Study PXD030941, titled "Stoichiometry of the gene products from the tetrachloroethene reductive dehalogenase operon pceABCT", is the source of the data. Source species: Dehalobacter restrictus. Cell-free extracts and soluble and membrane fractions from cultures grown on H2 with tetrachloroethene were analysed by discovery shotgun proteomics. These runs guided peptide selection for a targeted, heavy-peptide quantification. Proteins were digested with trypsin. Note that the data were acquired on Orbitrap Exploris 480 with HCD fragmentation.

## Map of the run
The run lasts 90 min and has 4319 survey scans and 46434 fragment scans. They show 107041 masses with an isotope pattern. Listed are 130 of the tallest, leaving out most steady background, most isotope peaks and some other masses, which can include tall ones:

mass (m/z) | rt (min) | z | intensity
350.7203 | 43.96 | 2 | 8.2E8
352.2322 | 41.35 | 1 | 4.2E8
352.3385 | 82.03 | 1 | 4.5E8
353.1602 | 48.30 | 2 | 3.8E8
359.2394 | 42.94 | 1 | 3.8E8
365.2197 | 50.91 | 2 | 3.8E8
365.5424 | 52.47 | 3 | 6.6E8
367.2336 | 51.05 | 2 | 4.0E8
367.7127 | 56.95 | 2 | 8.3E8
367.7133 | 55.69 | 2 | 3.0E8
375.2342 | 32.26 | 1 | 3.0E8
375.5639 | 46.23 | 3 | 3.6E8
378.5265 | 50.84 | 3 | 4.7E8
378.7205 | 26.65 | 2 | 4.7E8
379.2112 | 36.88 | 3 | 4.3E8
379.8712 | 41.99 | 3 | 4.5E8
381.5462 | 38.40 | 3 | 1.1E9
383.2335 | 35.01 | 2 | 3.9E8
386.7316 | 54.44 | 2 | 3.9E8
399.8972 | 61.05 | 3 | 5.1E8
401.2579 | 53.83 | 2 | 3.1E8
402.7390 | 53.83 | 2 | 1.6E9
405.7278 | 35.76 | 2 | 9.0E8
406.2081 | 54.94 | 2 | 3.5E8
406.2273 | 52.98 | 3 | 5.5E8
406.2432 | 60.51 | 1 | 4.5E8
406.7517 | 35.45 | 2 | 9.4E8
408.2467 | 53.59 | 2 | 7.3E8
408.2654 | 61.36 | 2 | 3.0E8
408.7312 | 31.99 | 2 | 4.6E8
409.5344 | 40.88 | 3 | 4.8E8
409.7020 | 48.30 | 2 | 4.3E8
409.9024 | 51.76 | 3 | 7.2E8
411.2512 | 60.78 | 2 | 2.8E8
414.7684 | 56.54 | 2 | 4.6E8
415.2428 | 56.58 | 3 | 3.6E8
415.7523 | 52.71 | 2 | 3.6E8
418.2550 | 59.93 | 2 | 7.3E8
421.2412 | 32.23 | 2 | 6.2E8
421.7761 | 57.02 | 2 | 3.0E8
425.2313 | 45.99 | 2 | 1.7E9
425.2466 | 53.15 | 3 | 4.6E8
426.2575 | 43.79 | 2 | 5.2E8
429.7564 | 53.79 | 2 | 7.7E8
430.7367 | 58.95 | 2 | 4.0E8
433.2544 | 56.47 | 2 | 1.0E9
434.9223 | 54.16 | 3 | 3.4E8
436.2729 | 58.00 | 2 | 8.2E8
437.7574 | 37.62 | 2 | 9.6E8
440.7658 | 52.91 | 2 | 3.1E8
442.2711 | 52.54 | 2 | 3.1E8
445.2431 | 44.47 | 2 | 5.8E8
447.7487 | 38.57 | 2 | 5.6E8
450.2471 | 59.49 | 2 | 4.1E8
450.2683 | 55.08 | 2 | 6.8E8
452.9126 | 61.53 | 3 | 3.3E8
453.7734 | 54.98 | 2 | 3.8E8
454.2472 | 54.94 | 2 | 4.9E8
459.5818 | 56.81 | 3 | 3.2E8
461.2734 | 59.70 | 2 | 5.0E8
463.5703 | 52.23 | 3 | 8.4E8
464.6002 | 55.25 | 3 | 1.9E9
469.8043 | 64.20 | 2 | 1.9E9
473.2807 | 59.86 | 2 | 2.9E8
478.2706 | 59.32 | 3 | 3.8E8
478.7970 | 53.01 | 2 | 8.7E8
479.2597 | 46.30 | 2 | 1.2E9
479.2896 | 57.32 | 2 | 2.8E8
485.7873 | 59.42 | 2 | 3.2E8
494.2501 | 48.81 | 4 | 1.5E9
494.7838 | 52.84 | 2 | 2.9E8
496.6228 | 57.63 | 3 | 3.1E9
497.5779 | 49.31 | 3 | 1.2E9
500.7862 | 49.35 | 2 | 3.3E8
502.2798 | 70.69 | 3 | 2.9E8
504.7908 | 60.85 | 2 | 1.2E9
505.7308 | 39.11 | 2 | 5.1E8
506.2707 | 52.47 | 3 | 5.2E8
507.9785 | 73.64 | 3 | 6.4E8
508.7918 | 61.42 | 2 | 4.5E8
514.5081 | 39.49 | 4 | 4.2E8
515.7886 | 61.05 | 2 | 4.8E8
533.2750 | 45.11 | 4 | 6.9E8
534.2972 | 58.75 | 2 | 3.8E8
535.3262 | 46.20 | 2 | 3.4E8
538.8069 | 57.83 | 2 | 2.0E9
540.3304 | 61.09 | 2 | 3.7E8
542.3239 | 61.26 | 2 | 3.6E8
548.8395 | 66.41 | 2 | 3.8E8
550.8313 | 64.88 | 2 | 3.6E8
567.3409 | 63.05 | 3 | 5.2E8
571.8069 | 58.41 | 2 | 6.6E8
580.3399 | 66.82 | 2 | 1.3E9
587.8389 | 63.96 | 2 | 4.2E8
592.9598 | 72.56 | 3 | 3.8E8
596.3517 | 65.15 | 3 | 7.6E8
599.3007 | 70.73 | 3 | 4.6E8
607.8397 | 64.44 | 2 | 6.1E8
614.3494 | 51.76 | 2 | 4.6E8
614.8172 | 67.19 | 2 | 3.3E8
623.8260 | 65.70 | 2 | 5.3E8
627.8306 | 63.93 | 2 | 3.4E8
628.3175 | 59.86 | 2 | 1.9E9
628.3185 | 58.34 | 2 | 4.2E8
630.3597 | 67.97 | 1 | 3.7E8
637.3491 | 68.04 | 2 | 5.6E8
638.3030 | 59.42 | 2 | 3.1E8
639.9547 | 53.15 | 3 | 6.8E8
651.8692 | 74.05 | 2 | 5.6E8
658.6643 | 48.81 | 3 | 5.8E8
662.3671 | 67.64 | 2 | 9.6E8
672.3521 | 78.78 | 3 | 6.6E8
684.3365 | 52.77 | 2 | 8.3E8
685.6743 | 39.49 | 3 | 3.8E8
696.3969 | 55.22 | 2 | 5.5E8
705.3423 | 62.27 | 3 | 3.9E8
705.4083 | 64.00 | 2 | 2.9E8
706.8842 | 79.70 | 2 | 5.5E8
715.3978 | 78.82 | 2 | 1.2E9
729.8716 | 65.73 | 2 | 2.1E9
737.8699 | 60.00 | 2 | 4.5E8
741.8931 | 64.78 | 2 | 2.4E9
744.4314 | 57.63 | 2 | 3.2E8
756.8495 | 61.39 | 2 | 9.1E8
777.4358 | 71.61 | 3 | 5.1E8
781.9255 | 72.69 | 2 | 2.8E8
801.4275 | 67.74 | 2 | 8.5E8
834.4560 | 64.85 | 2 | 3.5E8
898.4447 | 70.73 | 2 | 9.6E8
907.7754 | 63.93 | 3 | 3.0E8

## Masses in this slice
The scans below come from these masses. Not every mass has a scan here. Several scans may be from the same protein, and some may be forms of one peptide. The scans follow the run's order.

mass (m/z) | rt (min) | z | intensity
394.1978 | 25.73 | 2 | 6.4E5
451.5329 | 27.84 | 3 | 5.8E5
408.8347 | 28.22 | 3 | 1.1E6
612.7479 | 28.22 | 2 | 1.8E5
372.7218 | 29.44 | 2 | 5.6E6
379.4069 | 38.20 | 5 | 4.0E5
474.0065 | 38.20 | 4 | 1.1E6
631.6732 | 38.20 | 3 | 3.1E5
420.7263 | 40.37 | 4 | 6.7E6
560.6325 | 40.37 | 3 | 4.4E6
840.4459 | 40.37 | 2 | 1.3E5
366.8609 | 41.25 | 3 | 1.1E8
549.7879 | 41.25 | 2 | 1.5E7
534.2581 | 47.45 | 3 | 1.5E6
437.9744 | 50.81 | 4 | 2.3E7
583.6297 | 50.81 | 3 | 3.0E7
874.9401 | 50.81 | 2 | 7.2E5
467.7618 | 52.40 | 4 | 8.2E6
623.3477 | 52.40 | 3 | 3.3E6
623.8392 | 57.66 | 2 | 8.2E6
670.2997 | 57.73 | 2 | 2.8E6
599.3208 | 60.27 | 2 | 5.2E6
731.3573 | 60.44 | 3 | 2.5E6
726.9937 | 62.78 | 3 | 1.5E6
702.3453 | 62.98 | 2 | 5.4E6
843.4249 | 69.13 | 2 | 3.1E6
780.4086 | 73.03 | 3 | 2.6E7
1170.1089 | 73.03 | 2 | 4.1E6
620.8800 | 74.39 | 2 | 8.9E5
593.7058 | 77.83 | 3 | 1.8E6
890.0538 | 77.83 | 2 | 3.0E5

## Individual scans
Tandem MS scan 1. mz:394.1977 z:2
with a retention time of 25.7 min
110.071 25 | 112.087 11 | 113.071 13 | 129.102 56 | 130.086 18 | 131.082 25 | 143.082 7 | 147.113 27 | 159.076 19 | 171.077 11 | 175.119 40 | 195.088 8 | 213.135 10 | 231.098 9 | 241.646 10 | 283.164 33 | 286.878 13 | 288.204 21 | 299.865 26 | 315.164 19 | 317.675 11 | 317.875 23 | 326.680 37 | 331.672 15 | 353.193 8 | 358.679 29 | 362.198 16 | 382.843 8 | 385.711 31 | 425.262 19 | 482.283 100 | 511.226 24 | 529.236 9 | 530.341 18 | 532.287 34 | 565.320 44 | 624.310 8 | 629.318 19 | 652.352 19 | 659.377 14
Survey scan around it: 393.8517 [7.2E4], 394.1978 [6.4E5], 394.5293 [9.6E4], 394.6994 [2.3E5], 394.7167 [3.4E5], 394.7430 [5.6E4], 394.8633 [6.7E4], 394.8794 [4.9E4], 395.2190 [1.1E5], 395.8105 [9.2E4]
Fragment ions: y1 (175.119) | y2 (288.204) | y3 (425.262) | y4 (482.283) | y4^2 (241.646) | y5 (629.318) | y5^2 (315.164) | y6^2 (358.679) | b2 (159.076) | y5-64 (565.320) | y5-64^2 (283.164) | y6-64 (652.352) | y6-64^2 (326.680) | a2 (131.082) | p-64^2 (362.198) | imm. H (110.071) | imm. R-17 (112.087)
Possible peptides:
* ASM[Oxidation]GHLR, 0.99

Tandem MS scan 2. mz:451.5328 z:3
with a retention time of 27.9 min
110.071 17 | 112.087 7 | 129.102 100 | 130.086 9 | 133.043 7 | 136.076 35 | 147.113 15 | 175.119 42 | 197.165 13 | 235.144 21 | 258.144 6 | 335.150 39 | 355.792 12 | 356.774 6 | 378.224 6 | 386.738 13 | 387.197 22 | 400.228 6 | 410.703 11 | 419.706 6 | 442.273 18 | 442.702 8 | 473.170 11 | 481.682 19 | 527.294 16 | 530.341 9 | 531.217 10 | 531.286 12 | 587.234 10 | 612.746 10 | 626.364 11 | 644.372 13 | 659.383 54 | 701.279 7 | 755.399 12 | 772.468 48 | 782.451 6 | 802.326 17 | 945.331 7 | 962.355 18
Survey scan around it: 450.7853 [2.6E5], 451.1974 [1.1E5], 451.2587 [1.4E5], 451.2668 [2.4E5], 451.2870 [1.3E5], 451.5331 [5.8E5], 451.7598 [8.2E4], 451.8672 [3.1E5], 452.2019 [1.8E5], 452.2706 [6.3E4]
Fragment ions: y1 (175.119) | y2 (335.150) | y4 (587.234) | y5 (701.279) | y6 (802.326) | y7 (962.355) | y7^2 (481.682) | y8^2 (531.217) | y9^2 (612.746) | y7-17 (945.331) | y7-17^2 (473.170) | imm. H (110.071) | imm. R-17 (112.087) | imm. C(cam) (133.043) | imm. Y (136.076)
Possible peptides:
* KYVC[Carbamidomethyl]TNHDC[Carbamidomethyl]R, 0.99

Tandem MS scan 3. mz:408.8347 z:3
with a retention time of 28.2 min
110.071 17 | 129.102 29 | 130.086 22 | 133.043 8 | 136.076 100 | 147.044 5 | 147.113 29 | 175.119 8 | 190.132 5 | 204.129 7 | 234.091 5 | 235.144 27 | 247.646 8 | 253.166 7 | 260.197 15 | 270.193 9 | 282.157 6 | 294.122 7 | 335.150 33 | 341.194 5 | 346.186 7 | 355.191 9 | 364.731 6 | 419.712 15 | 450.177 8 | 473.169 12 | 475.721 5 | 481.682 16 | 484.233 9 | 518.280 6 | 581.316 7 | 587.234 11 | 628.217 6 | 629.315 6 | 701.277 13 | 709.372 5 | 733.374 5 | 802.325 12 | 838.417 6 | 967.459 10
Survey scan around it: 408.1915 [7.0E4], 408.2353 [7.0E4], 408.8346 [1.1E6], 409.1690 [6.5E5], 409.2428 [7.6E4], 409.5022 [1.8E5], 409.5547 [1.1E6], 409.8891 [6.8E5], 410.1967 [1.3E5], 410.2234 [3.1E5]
Relative to scan 2, the neutral mass is about 128.09 Da lighter. Shared peaks include scan 2's y1, y2, y4, y5, y6 and y7^2.
Fragment ions: y1 (175.119) | y2 (335.150) | y3 (450.177) | y4 (587.234) | y4^2 (294.122) | y5 (701.277) | y6 (802.325) | y7^2 (481.682) | y7-17^2 (473.169) | a2 (235.144) | imm. H (110.071) | imm. C(cam) (133.043) | imm. Y (136.076)
Possible peptides:
* YVC[Carbamidomethyl]TNHDC[Carbamidomethyl]R, 0.99
Likely co-fragmented peptide: LRHSSQEEIK, charge 3, m/z 409.55; its peaks: y1 (147.113) | y2 (260.197) | b2 (270.193) | y4 (518.280) | b5 (581.316) | b6 (709.372) | y6 (733.374) | b7 (838.417) | b8 (967.459)

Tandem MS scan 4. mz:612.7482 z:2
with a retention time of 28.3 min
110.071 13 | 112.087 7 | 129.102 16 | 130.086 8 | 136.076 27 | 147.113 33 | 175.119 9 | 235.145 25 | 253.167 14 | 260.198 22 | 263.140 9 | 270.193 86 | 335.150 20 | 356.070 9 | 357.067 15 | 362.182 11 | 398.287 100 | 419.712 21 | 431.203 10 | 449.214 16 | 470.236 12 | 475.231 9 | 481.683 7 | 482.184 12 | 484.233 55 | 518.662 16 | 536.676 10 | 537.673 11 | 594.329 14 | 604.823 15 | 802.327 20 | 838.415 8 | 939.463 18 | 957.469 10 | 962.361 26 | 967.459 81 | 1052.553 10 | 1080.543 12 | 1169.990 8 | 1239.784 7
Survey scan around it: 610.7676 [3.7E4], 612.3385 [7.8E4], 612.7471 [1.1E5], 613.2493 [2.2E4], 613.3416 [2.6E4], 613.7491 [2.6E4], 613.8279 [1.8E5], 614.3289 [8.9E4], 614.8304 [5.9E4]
Same neutral mass as scan 3, at another charge and at about the same time. Shared peaks include that scan's y1, y2, y6 and y7^2.
Fragment ions: y1 (175.119) | y2 (335.150) | y6 (802.327) | y7 (962.361) | y7^2 (481.683) | b2 (263.140) | a2 (235.145) | imm. H (110.071) | imm. R-17 (112.087) | imm. Y (136.076)
Possible peptides:
* YVC[Carbamidomethyl]TNHDC[Carbamidomethyl]R, 0.95

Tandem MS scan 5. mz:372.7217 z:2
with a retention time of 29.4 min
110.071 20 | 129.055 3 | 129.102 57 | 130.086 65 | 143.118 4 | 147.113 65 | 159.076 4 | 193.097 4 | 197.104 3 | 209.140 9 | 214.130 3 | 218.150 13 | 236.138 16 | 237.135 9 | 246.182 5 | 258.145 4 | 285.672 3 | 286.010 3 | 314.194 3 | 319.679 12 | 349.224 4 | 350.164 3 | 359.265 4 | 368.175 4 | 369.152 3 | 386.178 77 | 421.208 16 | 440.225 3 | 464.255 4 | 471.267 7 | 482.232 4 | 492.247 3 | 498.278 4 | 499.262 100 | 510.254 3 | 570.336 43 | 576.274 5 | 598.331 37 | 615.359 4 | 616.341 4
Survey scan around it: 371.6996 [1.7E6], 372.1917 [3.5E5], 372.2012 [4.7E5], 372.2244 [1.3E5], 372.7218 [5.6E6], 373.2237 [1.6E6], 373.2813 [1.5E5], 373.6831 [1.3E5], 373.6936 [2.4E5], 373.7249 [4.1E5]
Fragment ions: y1 (147.113) | y2 (246.182) | y3 (359.265) | b2 (214.130) | b4 (386.178) | b5 (499.262) | b6 (598.331) | y1-18 (129.102) | y1-17 (130.086) | b2-17 (197.104) | b4-17 (369.152) | b5-17 (482.232) | a5 (471.267) | a6 (570.336)
Possible peptides:
* GRGDLVK, 0.95

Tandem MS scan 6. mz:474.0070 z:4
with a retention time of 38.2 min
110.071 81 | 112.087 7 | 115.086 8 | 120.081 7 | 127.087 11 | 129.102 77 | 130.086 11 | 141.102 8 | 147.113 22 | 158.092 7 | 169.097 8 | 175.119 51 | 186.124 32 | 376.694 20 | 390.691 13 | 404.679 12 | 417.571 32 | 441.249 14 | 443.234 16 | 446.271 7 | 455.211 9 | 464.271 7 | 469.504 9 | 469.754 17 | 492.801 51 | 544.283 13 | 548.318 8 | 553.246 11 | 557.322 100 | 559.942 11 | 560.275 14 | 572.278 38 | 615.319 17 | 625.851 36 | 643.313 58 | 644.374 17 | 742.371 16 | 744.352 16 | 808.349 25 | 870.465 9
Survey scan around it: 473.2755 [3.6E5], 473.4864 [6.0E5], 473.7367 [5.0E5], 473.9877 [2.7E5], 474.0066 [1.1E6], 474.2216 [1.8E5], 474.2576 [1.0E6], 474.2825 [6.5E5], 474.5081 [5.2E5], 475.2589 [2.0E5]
Fragment ions: y1 (175.119) | y4 (446.271) | y6 (644.374) | y9^2 (492.801) | y10^2 (557.322) | y11^2 (625.851) | y11^3 (417.571) | y12^3 (441.249) | b3^2 (158.092) | b4 (443.234) | b5 (572.278) | b6 (643.313) | b7^2 (390.691) | b8^2 (455.211) | y10-18^2 (548.318) | a5 (544.283) | a6 (615.319) | p-18^4 (469.504) | p-17^4 (469.754) | imm. H (110.071) | imm. R-17 (112.087)
Possible peptides:
* GRTQEAHEAIRPTSALR, 0.99

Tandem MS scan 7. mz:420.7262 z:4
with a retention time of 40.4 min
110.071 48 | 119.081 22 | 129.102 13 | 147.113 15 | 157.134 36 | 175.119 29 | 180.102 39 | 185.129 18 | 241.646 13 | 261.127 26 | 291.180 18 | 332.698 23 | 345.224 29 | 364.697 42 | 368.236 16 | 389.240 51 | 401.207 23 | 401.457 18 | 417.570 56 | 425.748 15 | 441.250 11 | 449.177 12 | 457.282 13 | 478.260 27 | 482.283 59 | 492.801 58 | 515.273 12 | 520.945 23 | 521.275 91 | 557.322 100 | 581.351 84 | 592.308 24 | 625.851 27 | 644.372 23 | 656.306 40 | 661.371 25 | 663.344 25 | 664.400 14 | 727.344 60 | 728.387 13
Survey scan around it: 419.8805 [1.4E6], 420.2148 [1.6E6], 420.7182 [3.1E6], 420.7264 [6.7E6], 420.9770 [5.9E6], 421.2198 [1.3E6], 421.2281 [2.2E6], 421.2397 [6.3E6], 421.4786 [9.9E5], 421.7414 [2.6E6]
Compared with scan 6, the neutral mass is about 213.12 Da lighter. Shared peaks include scan 6's y1, y6, y9^2, y10^2, y11^2, y11^3 and y12^3.
Fragment ions: y1 (175.119) | y6 (644.372) | y8^2 (457.282) | y9^2 (492.801) | y10^2 (557.322) | y11^2 (625.851) | y11^3 (417.570) | y12^2 (661.371) | y12^3 (441.250) | imm. H (110.071)
Possible peptides:
* TQEAHEAIRPTSALR, 0.99
Likely co-fragmented peptide: IM[Oxidation]VHGLR, charge 2, m/z 421.24; its peaks: b2 (261.127) | y3 (345.224) | y4 (482.283) | y5 (581.351) | y6 (728.387)

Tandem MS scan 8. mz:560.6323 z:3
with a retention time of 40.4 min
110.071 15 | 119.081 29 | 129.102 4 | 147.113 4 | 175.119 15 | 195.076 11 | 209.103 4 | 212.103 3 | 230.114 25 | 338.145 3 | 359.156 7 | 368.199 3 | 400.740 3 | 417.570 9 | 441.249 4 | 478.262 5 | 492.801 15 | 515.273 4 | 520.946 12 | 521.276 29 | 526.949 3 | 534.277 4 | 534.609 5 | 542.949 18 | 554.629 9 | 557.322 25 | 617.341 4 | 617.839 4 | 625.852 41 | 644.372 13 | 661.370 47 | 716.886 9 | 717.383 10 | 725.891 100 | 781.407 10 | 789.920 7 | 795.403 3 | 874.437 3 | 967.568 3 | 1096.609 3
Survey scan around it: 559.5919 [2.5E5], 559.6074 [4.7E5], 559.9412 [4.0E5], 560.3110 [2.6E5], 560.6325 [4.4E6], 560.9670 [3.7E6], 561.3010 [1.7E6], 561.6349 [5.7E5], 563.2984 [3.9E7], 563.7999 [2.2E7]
The same neutral mass as scan 7, in a different charge state and at about the same time. The peaks in common include that scan's y1, y6, y9^2, y10^2, y11^2, y12^2 and y12^3.
Fragment ions: y1 (175.119) | y6 (644.372) | y7^2 (400.740) | y9^2 (492.801) | y10^2 (557.322) | y11^2 (625.852) | y12^2 (661.370) | y12^3 (441.249) | y13^2 (725.891) | y14^2 (789.920) | y14^3 (526.949) | b2 (230.114) | b3 (359.156) | y9-17 (967.568) | y10-17 (1096.609) | y11-17^2 (617.341) | y13-18^2 (716.886) | y13-17^2 (717.383) | y14-17^2 (781.407) | b2-18 (212.103) | p-18^3 (554.629) | int AH (209.103) | int EAH (338.145) | imm. H (110.071) | y11-17^2 M+1 (617.839)
Possible peptides:
* TQEAHEAIRPTSALR, 0.99

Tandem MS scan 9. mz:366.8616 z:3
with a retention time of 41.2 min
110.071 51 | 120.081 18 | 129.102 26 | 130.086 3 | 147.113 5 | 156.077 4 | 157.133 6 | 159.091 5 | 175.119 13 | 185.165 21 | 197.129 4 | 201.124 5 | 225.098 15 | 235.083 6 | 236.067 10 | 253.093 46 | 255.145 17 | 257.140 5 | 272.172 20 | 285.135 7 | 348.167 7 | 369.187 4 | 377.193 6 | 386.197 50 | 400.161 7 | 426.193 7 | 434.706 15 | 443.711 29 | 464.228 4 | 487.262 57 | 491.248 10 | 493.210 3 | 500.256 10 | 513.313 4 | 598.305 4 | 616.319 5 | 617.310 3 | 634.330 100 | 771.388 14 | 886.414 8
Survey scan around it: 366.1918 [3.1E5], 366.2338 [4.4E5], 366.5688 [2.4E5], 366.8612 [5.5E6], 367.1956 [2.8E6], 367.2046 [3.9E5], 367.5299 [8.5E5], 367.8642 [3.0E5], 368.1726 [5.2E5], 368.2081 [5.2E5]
Fragment ions: y1 (175.119) | y2 (272.172) | y4 (487.262) | y5 (634.330) | y6 (771.388) | y6^2 (386.197) | y7 (886.414) | y7^2 (443.711) | y8^2 (500.256) | y2-17 (255.145) | y3-17 (369.187) | y5-18 (616.319) | y6-18^2 (377.193) | y7-18^2 (434.706) | y8-18^2 (491.248) | a2 (185.165) | int DH-28 (225.098) | int DH (253.093) | int HF-28 (257.140) | int HF (285.135) | int DHF (400.161) | imm. H (110.071) | imm. F (120.081)
Possible peptides:
* VIDHFTNPR, 0.99

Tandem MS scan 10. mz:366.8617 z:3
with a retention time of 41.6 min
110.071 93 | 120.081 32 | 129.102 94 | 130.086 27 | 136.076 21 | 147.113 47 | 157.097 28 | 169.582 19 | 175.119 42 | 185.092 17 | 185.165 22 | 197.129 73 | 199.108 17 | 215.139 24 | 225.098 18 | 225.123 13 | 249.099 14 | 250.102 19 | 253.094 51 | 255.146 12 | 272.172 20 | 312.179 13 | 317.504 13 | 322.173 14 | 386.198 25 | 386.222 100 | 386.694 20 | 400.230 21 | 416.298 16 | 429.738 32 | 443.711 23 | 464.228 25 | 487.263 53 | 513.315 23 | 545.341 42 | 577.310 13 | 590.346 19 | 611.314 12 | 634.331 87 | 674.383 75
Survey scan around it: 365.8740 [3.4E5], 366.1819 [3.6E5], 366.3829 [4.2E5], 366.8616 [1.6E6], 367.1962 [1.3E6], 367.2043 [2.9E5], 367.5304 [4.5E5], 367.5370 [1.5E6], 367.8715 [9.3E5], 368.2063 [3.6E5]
Same precursor as scan 9 and at about the same time. Recurring here: that scan's y1, y2, y4, y5, y6^2 and y7^2.
Fragment ions: y1 (175.119) | y2 (272.172) | y4 (487.263) | y5 (634.331) | y6^2 (386.198) | y7^2 (443.711) | y2-17 (255.146) | a2 (185.165) | imm. H (110.071) | imm. F (120.081)
Possible peptides:
* VIDHFTNPR, 0.99

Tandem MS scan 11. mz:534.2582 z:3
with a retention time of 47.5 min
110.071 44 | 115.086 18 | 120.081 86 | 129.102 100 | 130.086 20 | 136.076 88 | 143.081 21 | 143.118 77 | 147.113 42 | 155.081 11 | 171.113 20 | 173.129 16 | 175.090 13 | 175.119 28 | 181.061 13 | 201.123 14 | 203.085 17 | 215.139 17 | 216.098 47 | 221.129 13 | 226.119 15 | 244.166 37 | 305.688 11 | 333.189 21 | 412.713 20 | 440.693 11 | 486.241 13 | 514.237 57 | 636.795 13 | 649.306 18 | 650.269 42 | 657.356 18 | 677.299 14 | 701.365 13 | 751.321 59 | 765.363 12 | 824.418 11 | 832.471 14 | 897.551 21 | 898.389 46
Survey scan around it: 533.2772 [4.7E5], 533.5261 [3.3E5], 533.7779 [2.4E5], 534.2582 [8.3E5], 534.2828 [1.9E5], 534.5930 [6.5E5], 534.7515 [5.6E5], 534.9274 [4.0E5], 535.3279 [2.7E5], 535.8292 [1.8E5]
Fragment ions: y1 (147.113) | y2 (244.166) | y11^2 (636.795) | b2 (216.098) | y1-18 (129.102) | y1-17 (130.086) | imm. H (110.071) | imm. Y (136.076)
Possible peptides:
* SQIGVDVDHNYEPK, 0.90

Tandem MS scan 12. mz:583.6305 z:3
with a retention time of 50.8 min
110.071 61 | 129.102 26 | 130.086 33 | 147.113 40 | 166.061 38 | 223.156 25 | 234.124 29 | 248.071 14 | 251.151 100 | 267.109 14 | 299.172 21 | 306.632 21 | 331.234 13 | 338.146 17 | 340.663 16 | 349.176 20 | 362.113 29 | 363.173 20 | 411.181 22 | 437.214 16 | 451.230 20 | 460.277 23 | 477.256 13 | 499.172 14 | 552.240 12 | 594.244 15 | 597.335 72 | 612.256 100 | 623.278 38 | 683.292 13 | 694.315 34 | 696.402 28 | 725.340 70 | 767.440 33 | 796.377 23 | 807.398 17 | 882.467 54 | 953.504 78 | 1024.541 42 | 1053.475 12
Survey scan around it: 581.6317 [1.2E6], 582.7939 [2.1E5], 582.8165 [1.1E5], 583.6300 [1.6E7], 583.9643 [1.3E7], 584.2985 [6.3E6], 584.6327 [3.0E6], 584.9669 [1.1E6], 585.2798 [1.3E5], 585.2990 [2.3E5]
Fragment ions: y1 (147.113) | y3 (331.234) | y4 (460.277) | y5 (597.335) | y5^2 (299.172) | y6 (696.402) | y7 (767.440) | y8 (882.467) | y9 (953.504) | y9^2 (477.256) | y10 (1024.541) | b2 (251.151) | b3 (411.181) | b5 (612.256) | b5^2 (306.632) | b6 (725.340) | b6^2 (363.173) | b7 (796.377) | b10 (1053.475) | y1-18 (129.102) | y1-17 (130.086) | b5-18 (594.244) | a2 (223.156) | int C[Carbamidomethyl]S (248.071) | int HE (267.109) | int HEA (338.146) | int C[Carbamidomethyl]SN (362.113) | int AVHE (437.214) | int HEAI (451.230) | int HC[Carbamidomethyl]SN (499.172) | imm. H (110.071)
Possible peptides:
* LHC[Carbamidomethyl]SNLAADAVHEAIK, 0.99

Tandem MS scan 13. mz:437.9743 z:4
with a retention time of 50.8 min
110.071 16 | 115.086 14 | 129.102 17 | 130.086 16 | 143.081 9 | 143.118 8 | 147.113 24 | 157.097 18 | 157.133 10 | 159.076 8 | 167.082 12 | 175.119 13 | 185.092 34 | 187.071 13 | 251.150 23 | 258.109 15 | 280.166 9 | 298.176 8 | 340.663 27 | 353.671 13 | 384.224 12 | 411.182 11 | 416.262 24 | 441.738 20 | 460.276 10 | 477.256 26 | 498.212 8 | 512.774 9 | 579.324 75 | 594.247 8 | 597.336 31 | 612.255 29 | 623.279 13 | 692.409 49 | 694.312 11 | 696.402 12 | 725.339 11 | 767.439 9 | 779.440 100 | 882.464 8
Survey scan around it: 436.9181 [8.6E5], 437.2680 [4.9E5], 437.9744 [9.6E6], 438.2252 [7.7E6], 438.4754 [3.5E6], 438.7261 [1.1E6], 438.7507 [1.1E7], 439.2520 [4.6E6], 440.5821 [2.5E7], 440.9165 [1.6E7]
Same neutral mass as scan 12, at another charge and at about the same time. Shared peaks include scan 12's b6, y1, y4, y5, y6, y7, y8 and y9^2.
Fragment ions: y1 (147.113) | y4 (460.276) | y5 (597.336) | y6 (696.402) | y7 (767.439) | y7^2 (384.224) | y8 (882.464) | y8^2 (441.738) | y9^2 (477.256) | y10^2 (512.774) | b2 (251.150) | b3 (411.182) | b4 (498.212) | b5 (612.255) | b6 (725.339) | y1-18 (129.102) | y1-17 (130.086) | y5-18 (579.324) | b5-18 (594.247) | int AA-28 (115.086) | int AA (143.081) | int AD-28 (159.076) | int AD (187.071) | int AAD (258.109) | imm. H (110.071)
Possible peptides:
* LHC[Carbamidomethyl]SNLAADAVHEAIK, 0.99

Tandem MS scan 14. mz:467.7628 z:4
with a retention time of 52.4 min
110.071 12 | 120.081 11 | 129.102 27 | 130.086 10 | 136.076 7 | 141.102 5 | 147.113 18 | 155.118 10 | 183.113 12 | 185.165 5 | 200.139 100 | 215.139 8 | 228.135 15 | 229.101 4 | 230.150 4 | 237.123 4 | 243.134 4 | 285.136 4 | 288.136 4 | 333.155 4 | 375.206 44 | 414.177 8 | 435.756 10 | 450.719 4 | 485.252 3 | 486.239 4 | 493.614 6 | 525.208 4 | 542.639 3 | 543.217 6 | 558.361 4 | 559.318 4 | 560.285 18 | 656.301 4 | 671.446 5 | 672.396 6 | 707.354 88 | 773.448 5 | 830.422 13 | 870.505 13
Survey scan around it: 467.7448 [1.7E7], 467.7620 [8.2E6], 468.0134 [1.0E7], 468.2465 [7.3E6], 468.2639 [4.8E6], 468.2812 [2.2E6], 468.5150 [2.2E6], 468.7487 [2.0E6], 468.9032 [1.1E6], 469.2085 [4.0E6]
Fragment ions: y1 (147.113) | y5 (559.318) | y6 (672.396) | y7 (773.448) | y8 (870.505) | y8^2 (435.756) | y13^3 (493.614) | y14^3 (542.639) | b2 (243.134) | b5 (656.301) | y1-18 (129.102) | y1-17 (130.086) | a2 (215.139) | int EFH (414.177) | int EFHE (543.217) | imm. H (110.071) | imm. F (120.081)
Possible peptides:
* IEFHEITKPTIQNAVK, 0.99

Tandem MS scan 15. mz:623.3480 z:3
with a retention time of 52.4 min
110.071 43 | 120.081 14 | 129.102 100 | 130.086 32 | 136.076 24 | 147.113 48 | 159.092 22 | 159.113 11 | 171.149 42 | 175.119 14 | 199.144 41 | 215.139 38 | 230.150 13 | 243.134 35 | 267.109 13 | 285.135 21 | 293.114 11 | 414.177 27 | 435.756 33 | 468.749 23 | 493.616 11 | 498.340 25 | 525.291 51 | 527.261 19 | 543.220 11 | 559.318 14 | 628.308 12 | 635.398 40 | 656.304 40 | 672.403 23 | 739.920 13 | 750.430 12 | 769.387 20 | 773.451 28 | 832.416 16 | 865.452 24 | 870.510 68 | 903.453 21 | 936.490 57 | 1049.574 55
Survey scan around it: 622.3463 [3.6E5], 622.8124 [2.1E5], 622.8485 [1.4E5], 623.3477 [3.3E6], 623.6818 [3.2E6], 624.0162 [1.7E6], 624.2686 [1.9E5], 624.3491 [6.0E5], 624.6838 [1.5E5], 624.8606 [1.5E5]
The same neutral mass as scan 14, at another charge and at about the same time. Recurring here: that scan's b5, y1, y5, y6, y7, y8, y8^2 and y13^3.
Fragment ions: y1 (147.113) | y3^2 (159.113) | y5 (559.318) | y6 (672.403) | y7 (773.451) | y8 (870.510) | y8^2 (435.756) | y13^2 (739.920) | y13^3 (493.616) | b2 (243.134) | b4 (527.261) | b5 (656.304) | b6 (769.387) | y1-18 (129.102) | y1-17 (130.086) | a2 (215.139) | a5 (628.308) | int TK (230.150) | int HE (267.109) | int FH (285.135) | int EFH (414.177) | int EFHE (543.220) | imm. H (110.071) | imm. F (120.081)
Possible peptides:
* IEFHEITKPTIQNAVK, 0.99

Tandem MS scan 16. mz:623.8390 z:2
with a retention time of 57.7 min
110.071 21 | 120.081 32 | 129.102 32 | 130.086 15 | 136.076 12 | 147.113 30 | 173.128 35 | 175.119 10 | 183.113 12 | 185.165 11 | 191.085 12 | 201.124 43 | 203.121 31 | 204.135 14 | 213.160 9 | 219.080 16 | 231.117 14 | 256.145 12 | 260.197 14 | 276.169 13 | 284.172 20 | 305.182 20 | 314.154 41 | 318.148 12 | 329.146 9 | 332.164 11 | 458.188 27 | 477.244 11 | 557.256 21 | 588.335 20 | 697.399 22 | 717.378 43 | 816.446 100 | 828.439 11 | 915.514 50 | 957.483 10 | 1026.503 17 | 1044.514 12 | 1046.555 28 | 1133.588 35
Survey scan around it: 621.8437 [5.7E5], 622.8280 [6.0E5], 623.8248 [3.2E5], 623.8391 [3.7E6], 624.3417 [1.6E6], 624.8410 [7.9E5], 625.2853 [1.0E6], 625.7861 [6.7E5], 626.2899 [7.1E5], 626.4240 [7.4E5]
Fragment ions: y1 (147.113) | y2 (260.197) | y5 (588.335) | y6 (717.378) | y7 (816.446) | y8 (915.514) | y9 (1046.555) | y10 (1133.588) | b2 (201.124) | b3 (332.164) | y1-18 (129.102) | y1-17 (130.086) | b2-18 (183.113) | b3-18 (314.154) | a2 (173.128) | int VI-28 (185.165) | int SM-28 (191.085) | int MV-28 (203.121) | int VI (213.160) | int SM (219.080) | int MV (231.117) | int SMV (318.148) | int NDV (329.146) | int VEND (458.188)
Possible peptides:
* ISMVVENDVIK, 0.99

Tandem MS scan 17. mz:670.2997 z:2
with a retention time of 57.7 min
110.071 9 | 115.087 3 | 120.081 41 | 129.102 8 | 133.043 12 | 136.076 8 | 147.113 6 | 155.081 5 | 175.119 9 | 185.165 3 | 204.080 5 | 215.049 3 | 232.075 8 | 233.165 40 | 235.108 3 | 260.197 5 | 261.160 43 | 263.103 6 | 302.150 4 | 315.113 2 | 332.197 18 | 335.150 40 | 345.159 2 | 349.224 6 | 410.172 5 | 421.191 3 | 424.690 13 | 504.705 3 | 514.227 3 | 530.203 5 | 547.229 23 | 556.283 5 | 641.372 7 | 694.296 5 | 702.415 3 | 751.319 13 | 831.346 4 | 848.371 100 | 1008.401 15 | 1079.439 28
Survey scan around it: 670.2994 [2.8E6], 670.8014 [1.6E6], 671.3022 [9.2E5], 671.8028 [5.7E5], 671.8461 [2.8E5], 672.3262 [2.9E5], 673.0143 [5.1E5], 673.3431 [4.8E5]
Fragment ions: y1 (175.119) | y2 (335.150) | y4 (547.229) | y5 (694.296) | y6 (751.319) | y7 (848.371) | y7^2 (424.690) | y8 (1008.401) | y8^2 (504.705) | y9 (1079.439) | b2 (261.160) | b3 (332.197) | y4-17 (530.203) | y7-17 (831.346) | a2 (233.165) | int PG (155.081) | int AC[Carbamidomethyl]-28 (204.080) | int AC[Carbamidomethyl] (232.075) | int PGF (302.150) | int C[Carbamidomethyl]PG (315.113) | int LAC[Carbamidomethyl] (345.159) | int PGFPD (514.227) | imm. F (120.081) | imm. C(cam) (133.043)
Possible peptides:
* FLAC[Carbamidomethyl]PGFPDC[Carbamidomethyl]R, 0.99

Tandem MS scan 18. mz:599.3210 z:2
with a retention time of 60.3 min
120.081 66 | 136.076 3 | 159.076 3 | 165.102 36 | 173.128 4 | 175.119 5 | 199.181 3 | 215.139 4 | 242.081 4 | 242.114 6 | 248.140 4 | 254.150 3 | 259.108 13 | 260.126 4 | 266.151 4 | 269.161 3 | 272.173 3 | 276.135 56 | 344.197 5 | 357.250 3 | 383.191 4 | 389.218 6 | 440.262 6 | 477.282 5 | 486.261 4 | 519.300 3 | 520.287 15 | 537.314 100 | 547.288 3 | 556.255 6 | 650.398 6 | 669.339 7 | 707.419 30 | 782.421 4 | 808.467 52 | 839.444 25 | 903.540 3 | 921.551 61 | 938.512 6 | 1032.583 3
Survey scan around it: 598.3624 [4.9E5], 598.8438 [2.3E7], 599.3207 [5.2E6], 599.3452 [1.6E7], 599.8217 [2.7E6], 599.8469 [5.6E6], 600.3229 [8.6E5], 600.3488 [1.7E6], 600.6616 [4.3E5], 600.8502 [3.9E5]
Fragment ions: y1 (175.119) | y4 (556.255) | y5 (669.339) | y6 (782.421) | y7 (839.444) | y8 (938.512) | y9^2 (520.287) | b2 (159.076) | b3 (260.126) | b3-18 (242.114) | imm. Y (136.076)
Possible peptides:
* TGTVGLISYMR, 0.90
Likely co-fragmented peptide: FQLTGIPPAPR, charge 2, m/z 598.84; its peaks: y2 (272.173) | b2 (276.135) | b3 (389.218) | y4 (440.262) | y5 (537.314) | b5 (547.288) | y6 (650.398) | y7 (707.419) | y8 (808.467) | y9 (921.551)

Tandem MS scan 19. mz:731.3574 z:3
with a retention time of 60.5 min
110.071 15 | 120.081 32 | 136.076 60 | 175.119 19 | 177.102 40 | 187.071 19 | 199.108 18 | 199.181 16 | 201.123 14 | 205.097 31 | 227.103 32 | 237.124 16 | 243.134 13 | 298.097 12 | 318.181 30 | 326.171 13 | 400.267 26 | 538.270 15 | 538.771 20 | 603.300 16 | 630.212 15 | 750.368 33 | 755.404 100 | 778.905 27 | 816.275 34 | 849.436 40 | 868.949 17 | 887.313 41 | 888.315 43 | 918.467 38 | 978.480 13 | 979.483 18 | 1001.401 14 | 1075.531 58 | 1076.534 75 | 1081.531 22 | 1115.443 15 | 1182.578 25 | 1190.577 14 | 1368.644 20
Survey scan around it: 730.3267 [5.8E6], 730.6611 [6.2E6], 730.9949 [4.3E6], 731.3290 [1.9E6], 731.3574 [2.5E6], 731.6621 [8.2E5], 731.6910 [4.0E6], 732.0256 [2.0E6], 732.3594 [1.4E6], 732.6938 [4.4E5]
Fragment ions: y3 (400.267) | y6 (755.404) | y7 (918.467) | y8 (1081.531) | y9 (1182.578) | y11 (1368.644) | b2 (205.097) | b3 (318.181) | a2 (177.102) | imm. F (120.081) | imm. Y (136.076)
Possible peptides:
* GFIIETYGETYYPEEPRK, 0.90
Likely co-fragmented peptide: HC[Carbamidomethyl]C[Carbamidomethyl]TAGEALNPEVFNQWR, charge 3, m/z 730.33; its peaks: y1 (175.119) | b2 (298.097) | y4 (603.300) | b5 (630.212) | y5 (750.368) | b7 (816.275) | y6 (849.436) | b8 (887.313) | y7 (978.480) | y8 (1075.531)

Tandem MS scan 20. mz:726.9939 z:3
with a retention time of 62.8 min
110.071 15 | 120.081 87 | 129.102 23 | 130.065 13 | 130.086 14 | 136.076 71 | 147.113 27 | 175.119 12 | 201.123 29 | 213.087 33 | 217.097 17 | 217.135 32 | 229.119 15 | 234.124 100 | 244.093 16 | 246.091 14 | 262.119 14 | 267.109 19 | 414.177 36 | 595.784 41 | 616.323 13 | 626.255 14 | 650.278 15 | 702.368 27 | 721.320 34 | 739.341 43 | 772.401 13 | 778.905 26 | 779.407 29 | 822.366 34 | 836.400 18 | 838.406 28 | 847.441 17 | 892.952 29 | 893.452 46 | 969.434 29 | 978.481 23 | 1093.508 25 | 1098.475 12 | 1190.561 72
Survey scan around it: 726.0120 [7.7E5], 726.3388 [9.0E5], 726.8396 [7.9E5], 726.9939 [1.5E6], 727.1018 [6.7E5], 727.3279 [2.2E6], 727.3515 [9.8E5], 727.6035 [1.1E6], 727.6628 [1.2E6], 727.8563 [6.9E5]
Fragment ions: y1 (147.113) | y5 (650.278) | y6 (721.320) | y7 (822.366) | y8 (969.434) | y9 (1098.475) | b2 (267.109) | b3 (414.177) | b5 (626.255) | b6 (739.341) | b7 (838.406) | y1-18 (129.102) | y1-17 (130.086) | imm. H (110.071) | imm. F (120.081)
Possible peptides:
* EHFPDIVDQEFTANMEEK, 0.99

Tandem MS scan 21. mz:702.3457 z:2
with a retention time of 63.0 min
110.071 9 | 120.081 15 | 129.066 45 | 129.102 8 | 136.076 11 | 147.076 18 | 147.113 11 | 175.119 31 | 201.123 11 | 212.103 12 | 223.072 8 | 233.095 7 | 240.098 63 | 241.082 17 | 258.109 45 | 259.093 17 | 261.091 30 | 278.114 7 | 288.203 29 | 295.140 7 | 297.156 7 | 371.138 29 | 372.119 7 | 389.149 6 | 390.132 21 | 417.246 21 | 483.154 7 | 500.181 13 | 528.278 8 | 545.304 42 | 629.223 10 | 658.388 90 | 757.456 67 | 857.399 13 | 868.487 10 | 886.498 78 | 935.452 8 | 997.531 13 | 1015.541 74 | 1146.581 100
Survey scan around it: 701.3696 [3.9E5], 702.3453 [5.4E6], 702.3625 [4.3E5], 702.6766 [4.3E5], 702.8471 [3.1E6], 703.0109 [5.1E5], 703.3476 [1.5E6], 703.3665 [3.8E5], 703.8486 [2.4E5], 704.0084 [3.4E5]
Fragment ions: y1 (175.119) | y2 (288.203) | y3 (417.246) | y4 (545.304) | y5 (658.388) | y6 (757.456) | y7 (886.498) | y8 (1015.541) | y9 (1146.581) | b2 (258.109) | b3 (389.149) | y4-17 (528.278) | y7-18 (868.487) | y8-18 (997.531) | b2-18 (240.098) | b2-17 (241.082) | b3-18 (371.138) | b3-17 (372.119) | b4-18 (500.181) | b5-18 (629.223) | int ME-28 (233.095) | int EE (259.093) | int ME (261.091) | int MEE (390.132)
Possible peptides:
* EQMEEVLQELR, 0.99

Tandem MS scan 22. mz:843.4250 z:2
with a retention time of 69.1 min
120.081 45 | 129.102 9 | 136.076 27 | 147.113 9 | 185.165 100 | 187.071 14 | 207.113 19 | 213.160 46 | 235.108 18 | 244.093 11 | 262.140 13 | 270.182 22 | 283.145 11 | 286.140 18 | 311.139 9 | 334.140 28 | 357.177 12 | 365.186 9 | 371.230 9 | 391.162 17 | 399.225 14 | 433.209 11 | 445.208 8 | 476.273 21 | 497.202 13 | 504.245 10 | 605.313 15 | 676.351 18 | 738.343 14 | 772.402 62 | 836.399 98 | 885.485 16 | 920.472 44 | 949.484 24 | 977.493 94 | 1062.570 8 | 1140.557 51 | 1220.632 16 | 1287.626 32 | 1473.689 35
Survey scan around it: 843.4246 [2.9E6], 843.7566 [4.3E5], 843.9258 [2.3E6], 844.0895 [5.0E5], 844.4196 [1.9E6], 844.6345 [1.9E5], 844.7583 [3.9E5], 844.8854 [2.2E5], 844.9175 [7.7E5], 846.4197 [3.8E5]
Fragment ions: y1 (147.113) | y2 (262.140) | y4 (476.273) | y5 (605.313) | y6 (676.351) | y8 (920.472) | y9 (977.493) | y10 (1140.557) | y11 (1287.626) | y13 (1473.689) | b2 (213.160) | b3 (270.182) | b4 (399.225) | y1-18 (129.102) | a2 (185.165) | a4 (371.230) | int GE (187.071) | int FY-28 (283.145) | int VGE (286.140) | int FY (311.139) | int GEF (334.140) | int VGEF (433.209) | int PFAE (445.208) | int GEFY (497.202) | imm. F (120.081) | imm. Y (136.076)
Possible peptides:
* IVGEFYGPFAETLDK, 0.99

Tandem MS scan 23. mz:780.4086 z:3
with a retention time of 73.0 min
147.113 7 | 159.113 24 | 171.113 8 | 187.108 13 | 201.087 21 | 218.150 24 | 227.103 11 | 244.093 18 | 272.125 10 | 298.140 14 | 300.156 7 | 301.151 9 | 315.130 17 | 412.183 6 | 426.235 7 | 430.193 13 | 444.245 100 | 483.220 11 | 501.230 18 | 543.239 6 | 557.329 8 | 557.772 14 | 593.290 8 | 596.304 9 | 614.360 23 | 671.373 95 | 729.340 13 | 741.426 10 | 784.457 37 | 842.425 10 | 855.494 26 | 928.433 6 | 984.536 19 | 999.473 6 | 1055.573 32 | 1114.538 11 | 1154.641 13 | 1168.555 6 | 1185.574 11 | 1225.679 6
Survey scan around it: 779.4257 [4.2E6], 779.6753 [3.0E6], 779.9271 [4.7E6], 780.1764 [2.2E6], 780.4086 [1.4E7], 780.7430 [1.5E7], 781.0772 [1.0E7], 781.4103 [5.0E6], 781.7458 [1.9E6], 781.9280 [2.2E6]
Fragment ions: y1 (147.113) | y2 (218.150) | y4 (444.245) | y5 (557.329) | y7 (671.373) | y8 (784.457) | y9 (855.494) | y10 (984.536) | y11 (1055.573) | y12 (1154.641) | y13 (1225.679) | b2 (187.108) | b3 (301.151) | b4 (430.193) | b5 (501.230) | b7 (729.340) | b8 (842.425) | b11 (1114.538) | b12 (1185.574) | y4-18 (426.235) | b4-18 (412.183) | b5-18 (483.220) | b6-18 (596.304) | b12-17 (1168.555) | a2 (159.113) | int AV (171.113) | int EA (201.087) | int PE (227.103) | int NE (244.093) | int AEA (272.125) | int PEA (298.140) | int ALD (300.156) | int NEA (315.130)
Possible peptides:
* SVNEALDISNAAVAEALGGLPEAK, 0.99

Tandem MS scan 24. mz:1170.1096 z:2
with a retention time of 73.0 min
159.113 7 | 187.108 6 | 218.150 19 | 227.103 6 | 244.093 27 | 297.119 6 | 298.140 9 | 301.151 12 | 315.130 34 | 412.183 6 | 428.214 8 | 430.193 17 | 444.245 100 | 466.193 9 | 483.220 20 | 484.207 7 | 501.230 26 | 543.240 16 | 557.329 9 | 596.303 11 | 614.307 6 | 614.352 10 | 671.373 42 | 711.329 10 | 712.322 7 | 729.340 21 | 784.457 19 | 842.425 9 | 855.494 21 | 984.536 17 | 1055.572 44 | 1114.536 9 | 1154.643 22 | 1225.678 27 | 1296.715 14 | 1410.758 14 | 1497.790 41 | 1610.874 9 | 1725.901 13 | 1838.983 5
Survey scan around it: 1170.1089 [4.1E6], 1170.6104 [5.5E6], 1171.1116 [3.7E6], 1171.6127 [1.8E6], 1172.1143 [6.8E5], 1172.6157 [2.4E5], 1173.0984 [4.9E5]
The same neutral mass as scan 23, in a different charge state and at about the same time. Shared peaks include that scan's y5, y7, y8, y9, y10, y11, y12 and y13.
Fragment ions: y2 (218.150) | y4 (444.245) | y5 (557.329) | y6 (614.352) | y7 (671.373) | y8 (784.457) | y9 (855.494) | y10 (984.536) | y11 (1055.572) | y12 (1154.643) | y13 (1225.678) | y14 (1296.715) | y15 (1410.758) | y16 (1497.790) | y17 (1610.874) | y18 (1725.901) | y19 (1838.983) | b2 (187.108) | b3 (301.151) | b4 (430.193) | b5 (501.230) | b7 (729.340) | b8 (842.425) | b11 (1114.536) | b4-18 (412.183) | b5-18 (483.220) | b5-17 (484.207) | b6-18 (596.303) | b7-18 (711.329) | a2 (159.113) | int PE (227.103) | int NE (244.093) | int NEA-18 (297.119) | int PEA (298.140) | int NEA (315.130) | int NEAL (428.214)
Possible peptides:
* SVNEALDISNAAVAEALGGLPEAK, 0.99

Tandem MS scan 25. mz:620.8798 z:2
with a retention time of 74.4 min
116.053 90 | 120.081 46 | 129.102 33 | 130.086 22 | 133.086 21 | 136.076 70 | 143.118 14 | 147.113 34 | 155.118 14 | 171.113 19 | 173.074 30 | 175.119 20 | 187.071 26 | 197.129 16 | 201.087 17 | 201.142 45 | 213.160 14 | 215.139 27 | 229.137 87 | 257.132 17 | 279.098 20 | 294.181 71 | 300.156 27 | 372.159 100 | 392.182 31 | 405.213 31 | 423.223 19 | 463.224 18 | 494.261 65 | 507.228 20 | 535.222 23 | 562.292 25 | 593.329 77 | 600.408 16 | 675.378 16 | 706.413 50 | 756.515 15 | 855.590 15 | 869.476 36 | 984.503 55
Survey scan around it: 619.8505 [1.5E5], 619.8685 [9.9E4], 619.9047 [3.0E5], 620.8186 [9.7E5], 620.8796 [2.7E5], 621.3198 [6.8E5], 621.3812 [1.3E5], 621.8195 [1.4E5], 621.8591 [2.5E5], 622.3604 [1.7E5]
Fragment ions: y1 (147.113) | y5 (600.408) | b3 (300.156) | y1-18 (129.102) | y1-17 (130.086) | a2 (215.139)
Possible peptides:
* ELGEIVINLLK, 0.50

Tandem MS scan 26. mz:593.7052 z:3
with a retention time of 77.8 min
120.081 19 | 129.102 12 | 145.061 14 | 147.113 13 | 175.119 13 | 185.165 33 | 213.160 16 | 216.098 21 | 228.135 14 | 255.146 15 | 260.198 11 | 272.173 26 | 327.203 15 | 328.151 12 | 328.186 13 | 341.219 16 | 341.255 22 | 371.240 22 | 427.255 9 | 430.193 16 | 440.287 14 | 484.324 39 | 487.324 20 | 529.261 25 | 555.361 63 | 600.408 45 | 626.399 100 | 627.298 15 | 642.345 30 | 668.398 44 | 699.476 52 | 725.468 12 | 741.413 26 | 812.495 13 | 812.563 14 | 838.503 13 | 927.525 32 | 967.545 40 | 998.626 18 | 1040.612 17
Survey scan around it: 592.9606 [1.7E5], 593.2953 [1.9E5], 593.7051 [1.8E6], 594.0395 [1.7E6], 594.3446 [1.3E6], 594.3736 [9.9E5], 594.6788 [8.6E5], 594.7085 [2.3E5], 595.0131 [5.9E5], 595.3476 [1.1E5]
Fragment ions: y1 (147.113) | y2 (260.198) | y4 (487.324) | y5 (600.408) | y6 (699.476) | y7 (812.563) | y9 (998.626) | b3 (341.255) | b6 (668.398) | b8 (838.503) | b9 (967.545) | y1-18 (129.102) | int VIN (327.203) | int PTE (328.151) | int INL (341.219) | int IVIN (440.287) | int PTELGE (627.298)
Possible peptides:
* KLVPTELGEIVINLLK, 0.99
Likely co-fragmented peptide: SGAVDVIVIDSVAALVPR, charge 3, m/z 594.34; its peaks: b2 (145.061) | y1 (175.119) | b3 (216.098) | y2 (272.173) | y3 (371.240) | b5 (430.193) | y4 (484.324) | b6 (529.261) | y5 (555.361) | y6 (626.399) | b7 (642.345) | y7 (725.468) | b8 (741.413) | y8 (812.495) | y9 (927.525) | y10 (1040.612)

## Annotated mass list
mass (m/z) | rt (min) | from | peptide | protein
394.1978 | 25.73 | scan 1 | ASM[Oxidation]GHLR | topA
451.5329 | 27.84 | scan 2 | KYVC[Carbamidomethyl]TNHDC[Carbamidomethyl]R | topA
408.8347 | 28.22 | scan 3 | YVC[Carbamidomethyl]TNHDC[Carbamidomethyl]R | topA
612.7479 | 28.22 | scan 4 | YVC[Carbamidomethyl]TNHDC[Carbamidomethyl]R | topA
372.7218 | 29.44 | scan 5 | GRGDLVK | topA
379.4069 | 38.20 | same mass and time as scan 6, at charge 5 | GRTQEAHEAIRPTSALR | topA
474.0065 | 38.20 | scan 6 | GRTQEAHEAIRPTSALR | topA
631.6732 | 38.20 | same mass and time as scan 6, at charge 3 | GRTQEAHEAIRPTSALR | topA
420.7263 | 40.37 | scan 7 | TQEAHEAIRPTSALR | topA
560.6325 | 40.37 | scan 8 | TQEAHEAIRPTSALR | topA
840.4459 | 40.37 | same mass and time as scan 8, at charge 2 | TQEAHEAIRPTSALR | topA
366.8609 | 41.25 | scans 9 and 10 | VIDHFTNPR | nifU
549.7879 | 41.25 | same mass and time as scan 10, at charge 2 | VIDHFTNPR | nifU
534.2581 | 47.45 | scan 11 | SQIGVDVDHNYEPK | topA
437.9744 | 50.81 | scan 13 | LHC[Carbamidomethyl]SNLAADAVHEAIK | nifU
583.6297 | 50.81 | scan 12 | LHC[Carbamidomethyl]SNLAADAVHEAIK | nifU
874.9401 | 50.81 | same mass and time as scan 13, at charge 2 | LHC[Carbamidomethyl]SNLAADAVHEAIK | nifU
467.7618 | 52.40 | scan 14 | IEFHEITKPTIQNAVK | topA
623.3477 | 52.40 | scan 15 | IEFHEITKPTIQNAVK | topA
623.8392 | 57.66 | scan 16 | ISMVVENDVIK | nifU
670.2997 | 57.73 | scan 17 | FLAC[Carbamidomethyl]PGFPDC[Carbamidomethyl]R | topA
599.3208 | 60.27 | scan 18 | TGTVGLISYMR | topA
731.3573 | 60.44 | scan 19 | GFIIETYGETYYPEEPRK | topA
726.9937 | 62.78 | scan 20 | EHFPDIVDQEFTANMEEK | topA
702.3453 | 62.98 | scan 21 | EQMEEVLQELR | topA
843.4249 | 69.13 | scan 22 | IVGEFYGPFAETLDK | topA
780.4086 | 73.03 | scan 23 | SVNEALDISNAAVAEALGGLPEAK | nifU
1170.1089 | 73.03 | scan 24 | SVNEALDISNAAVAEALGGLPEAK | nifU
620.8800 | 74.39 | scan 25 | ELGEIVINLLK (only a guess) | topA, if the peptide is right
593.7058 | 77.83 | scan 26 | KLVPTELGEIVINLLK | topA
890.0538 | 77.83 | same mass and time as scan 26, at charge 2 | KLVPTELGEIVINLLK | topA

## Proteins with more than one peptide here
- Scans 1, 2, 3, 4, 5, 6, 7, 8, 11, 14, 15, 17, 18, 19, 20, 21, 22 and 26: 15 peptides of DNA topoisomerase 1 (topA, A0A857DIM6). These scans cover residues 29-35, 40-53, 59-65, 108-123, 222-232, 290-300, 316-333, 338-354, 502-535, 549-563, 599-609 and 679-688 of its 697 residues. Scan 25 may belong here too.
- Scans 9, 10, 12, 13, 16, 23 and 24: 4 peptides of Fe-S cluster assembly scaffold protein NifU (nifU, A0A857DHR8). These scans cover residues 6-14, 39-49 and 76-115 of its 124 residues.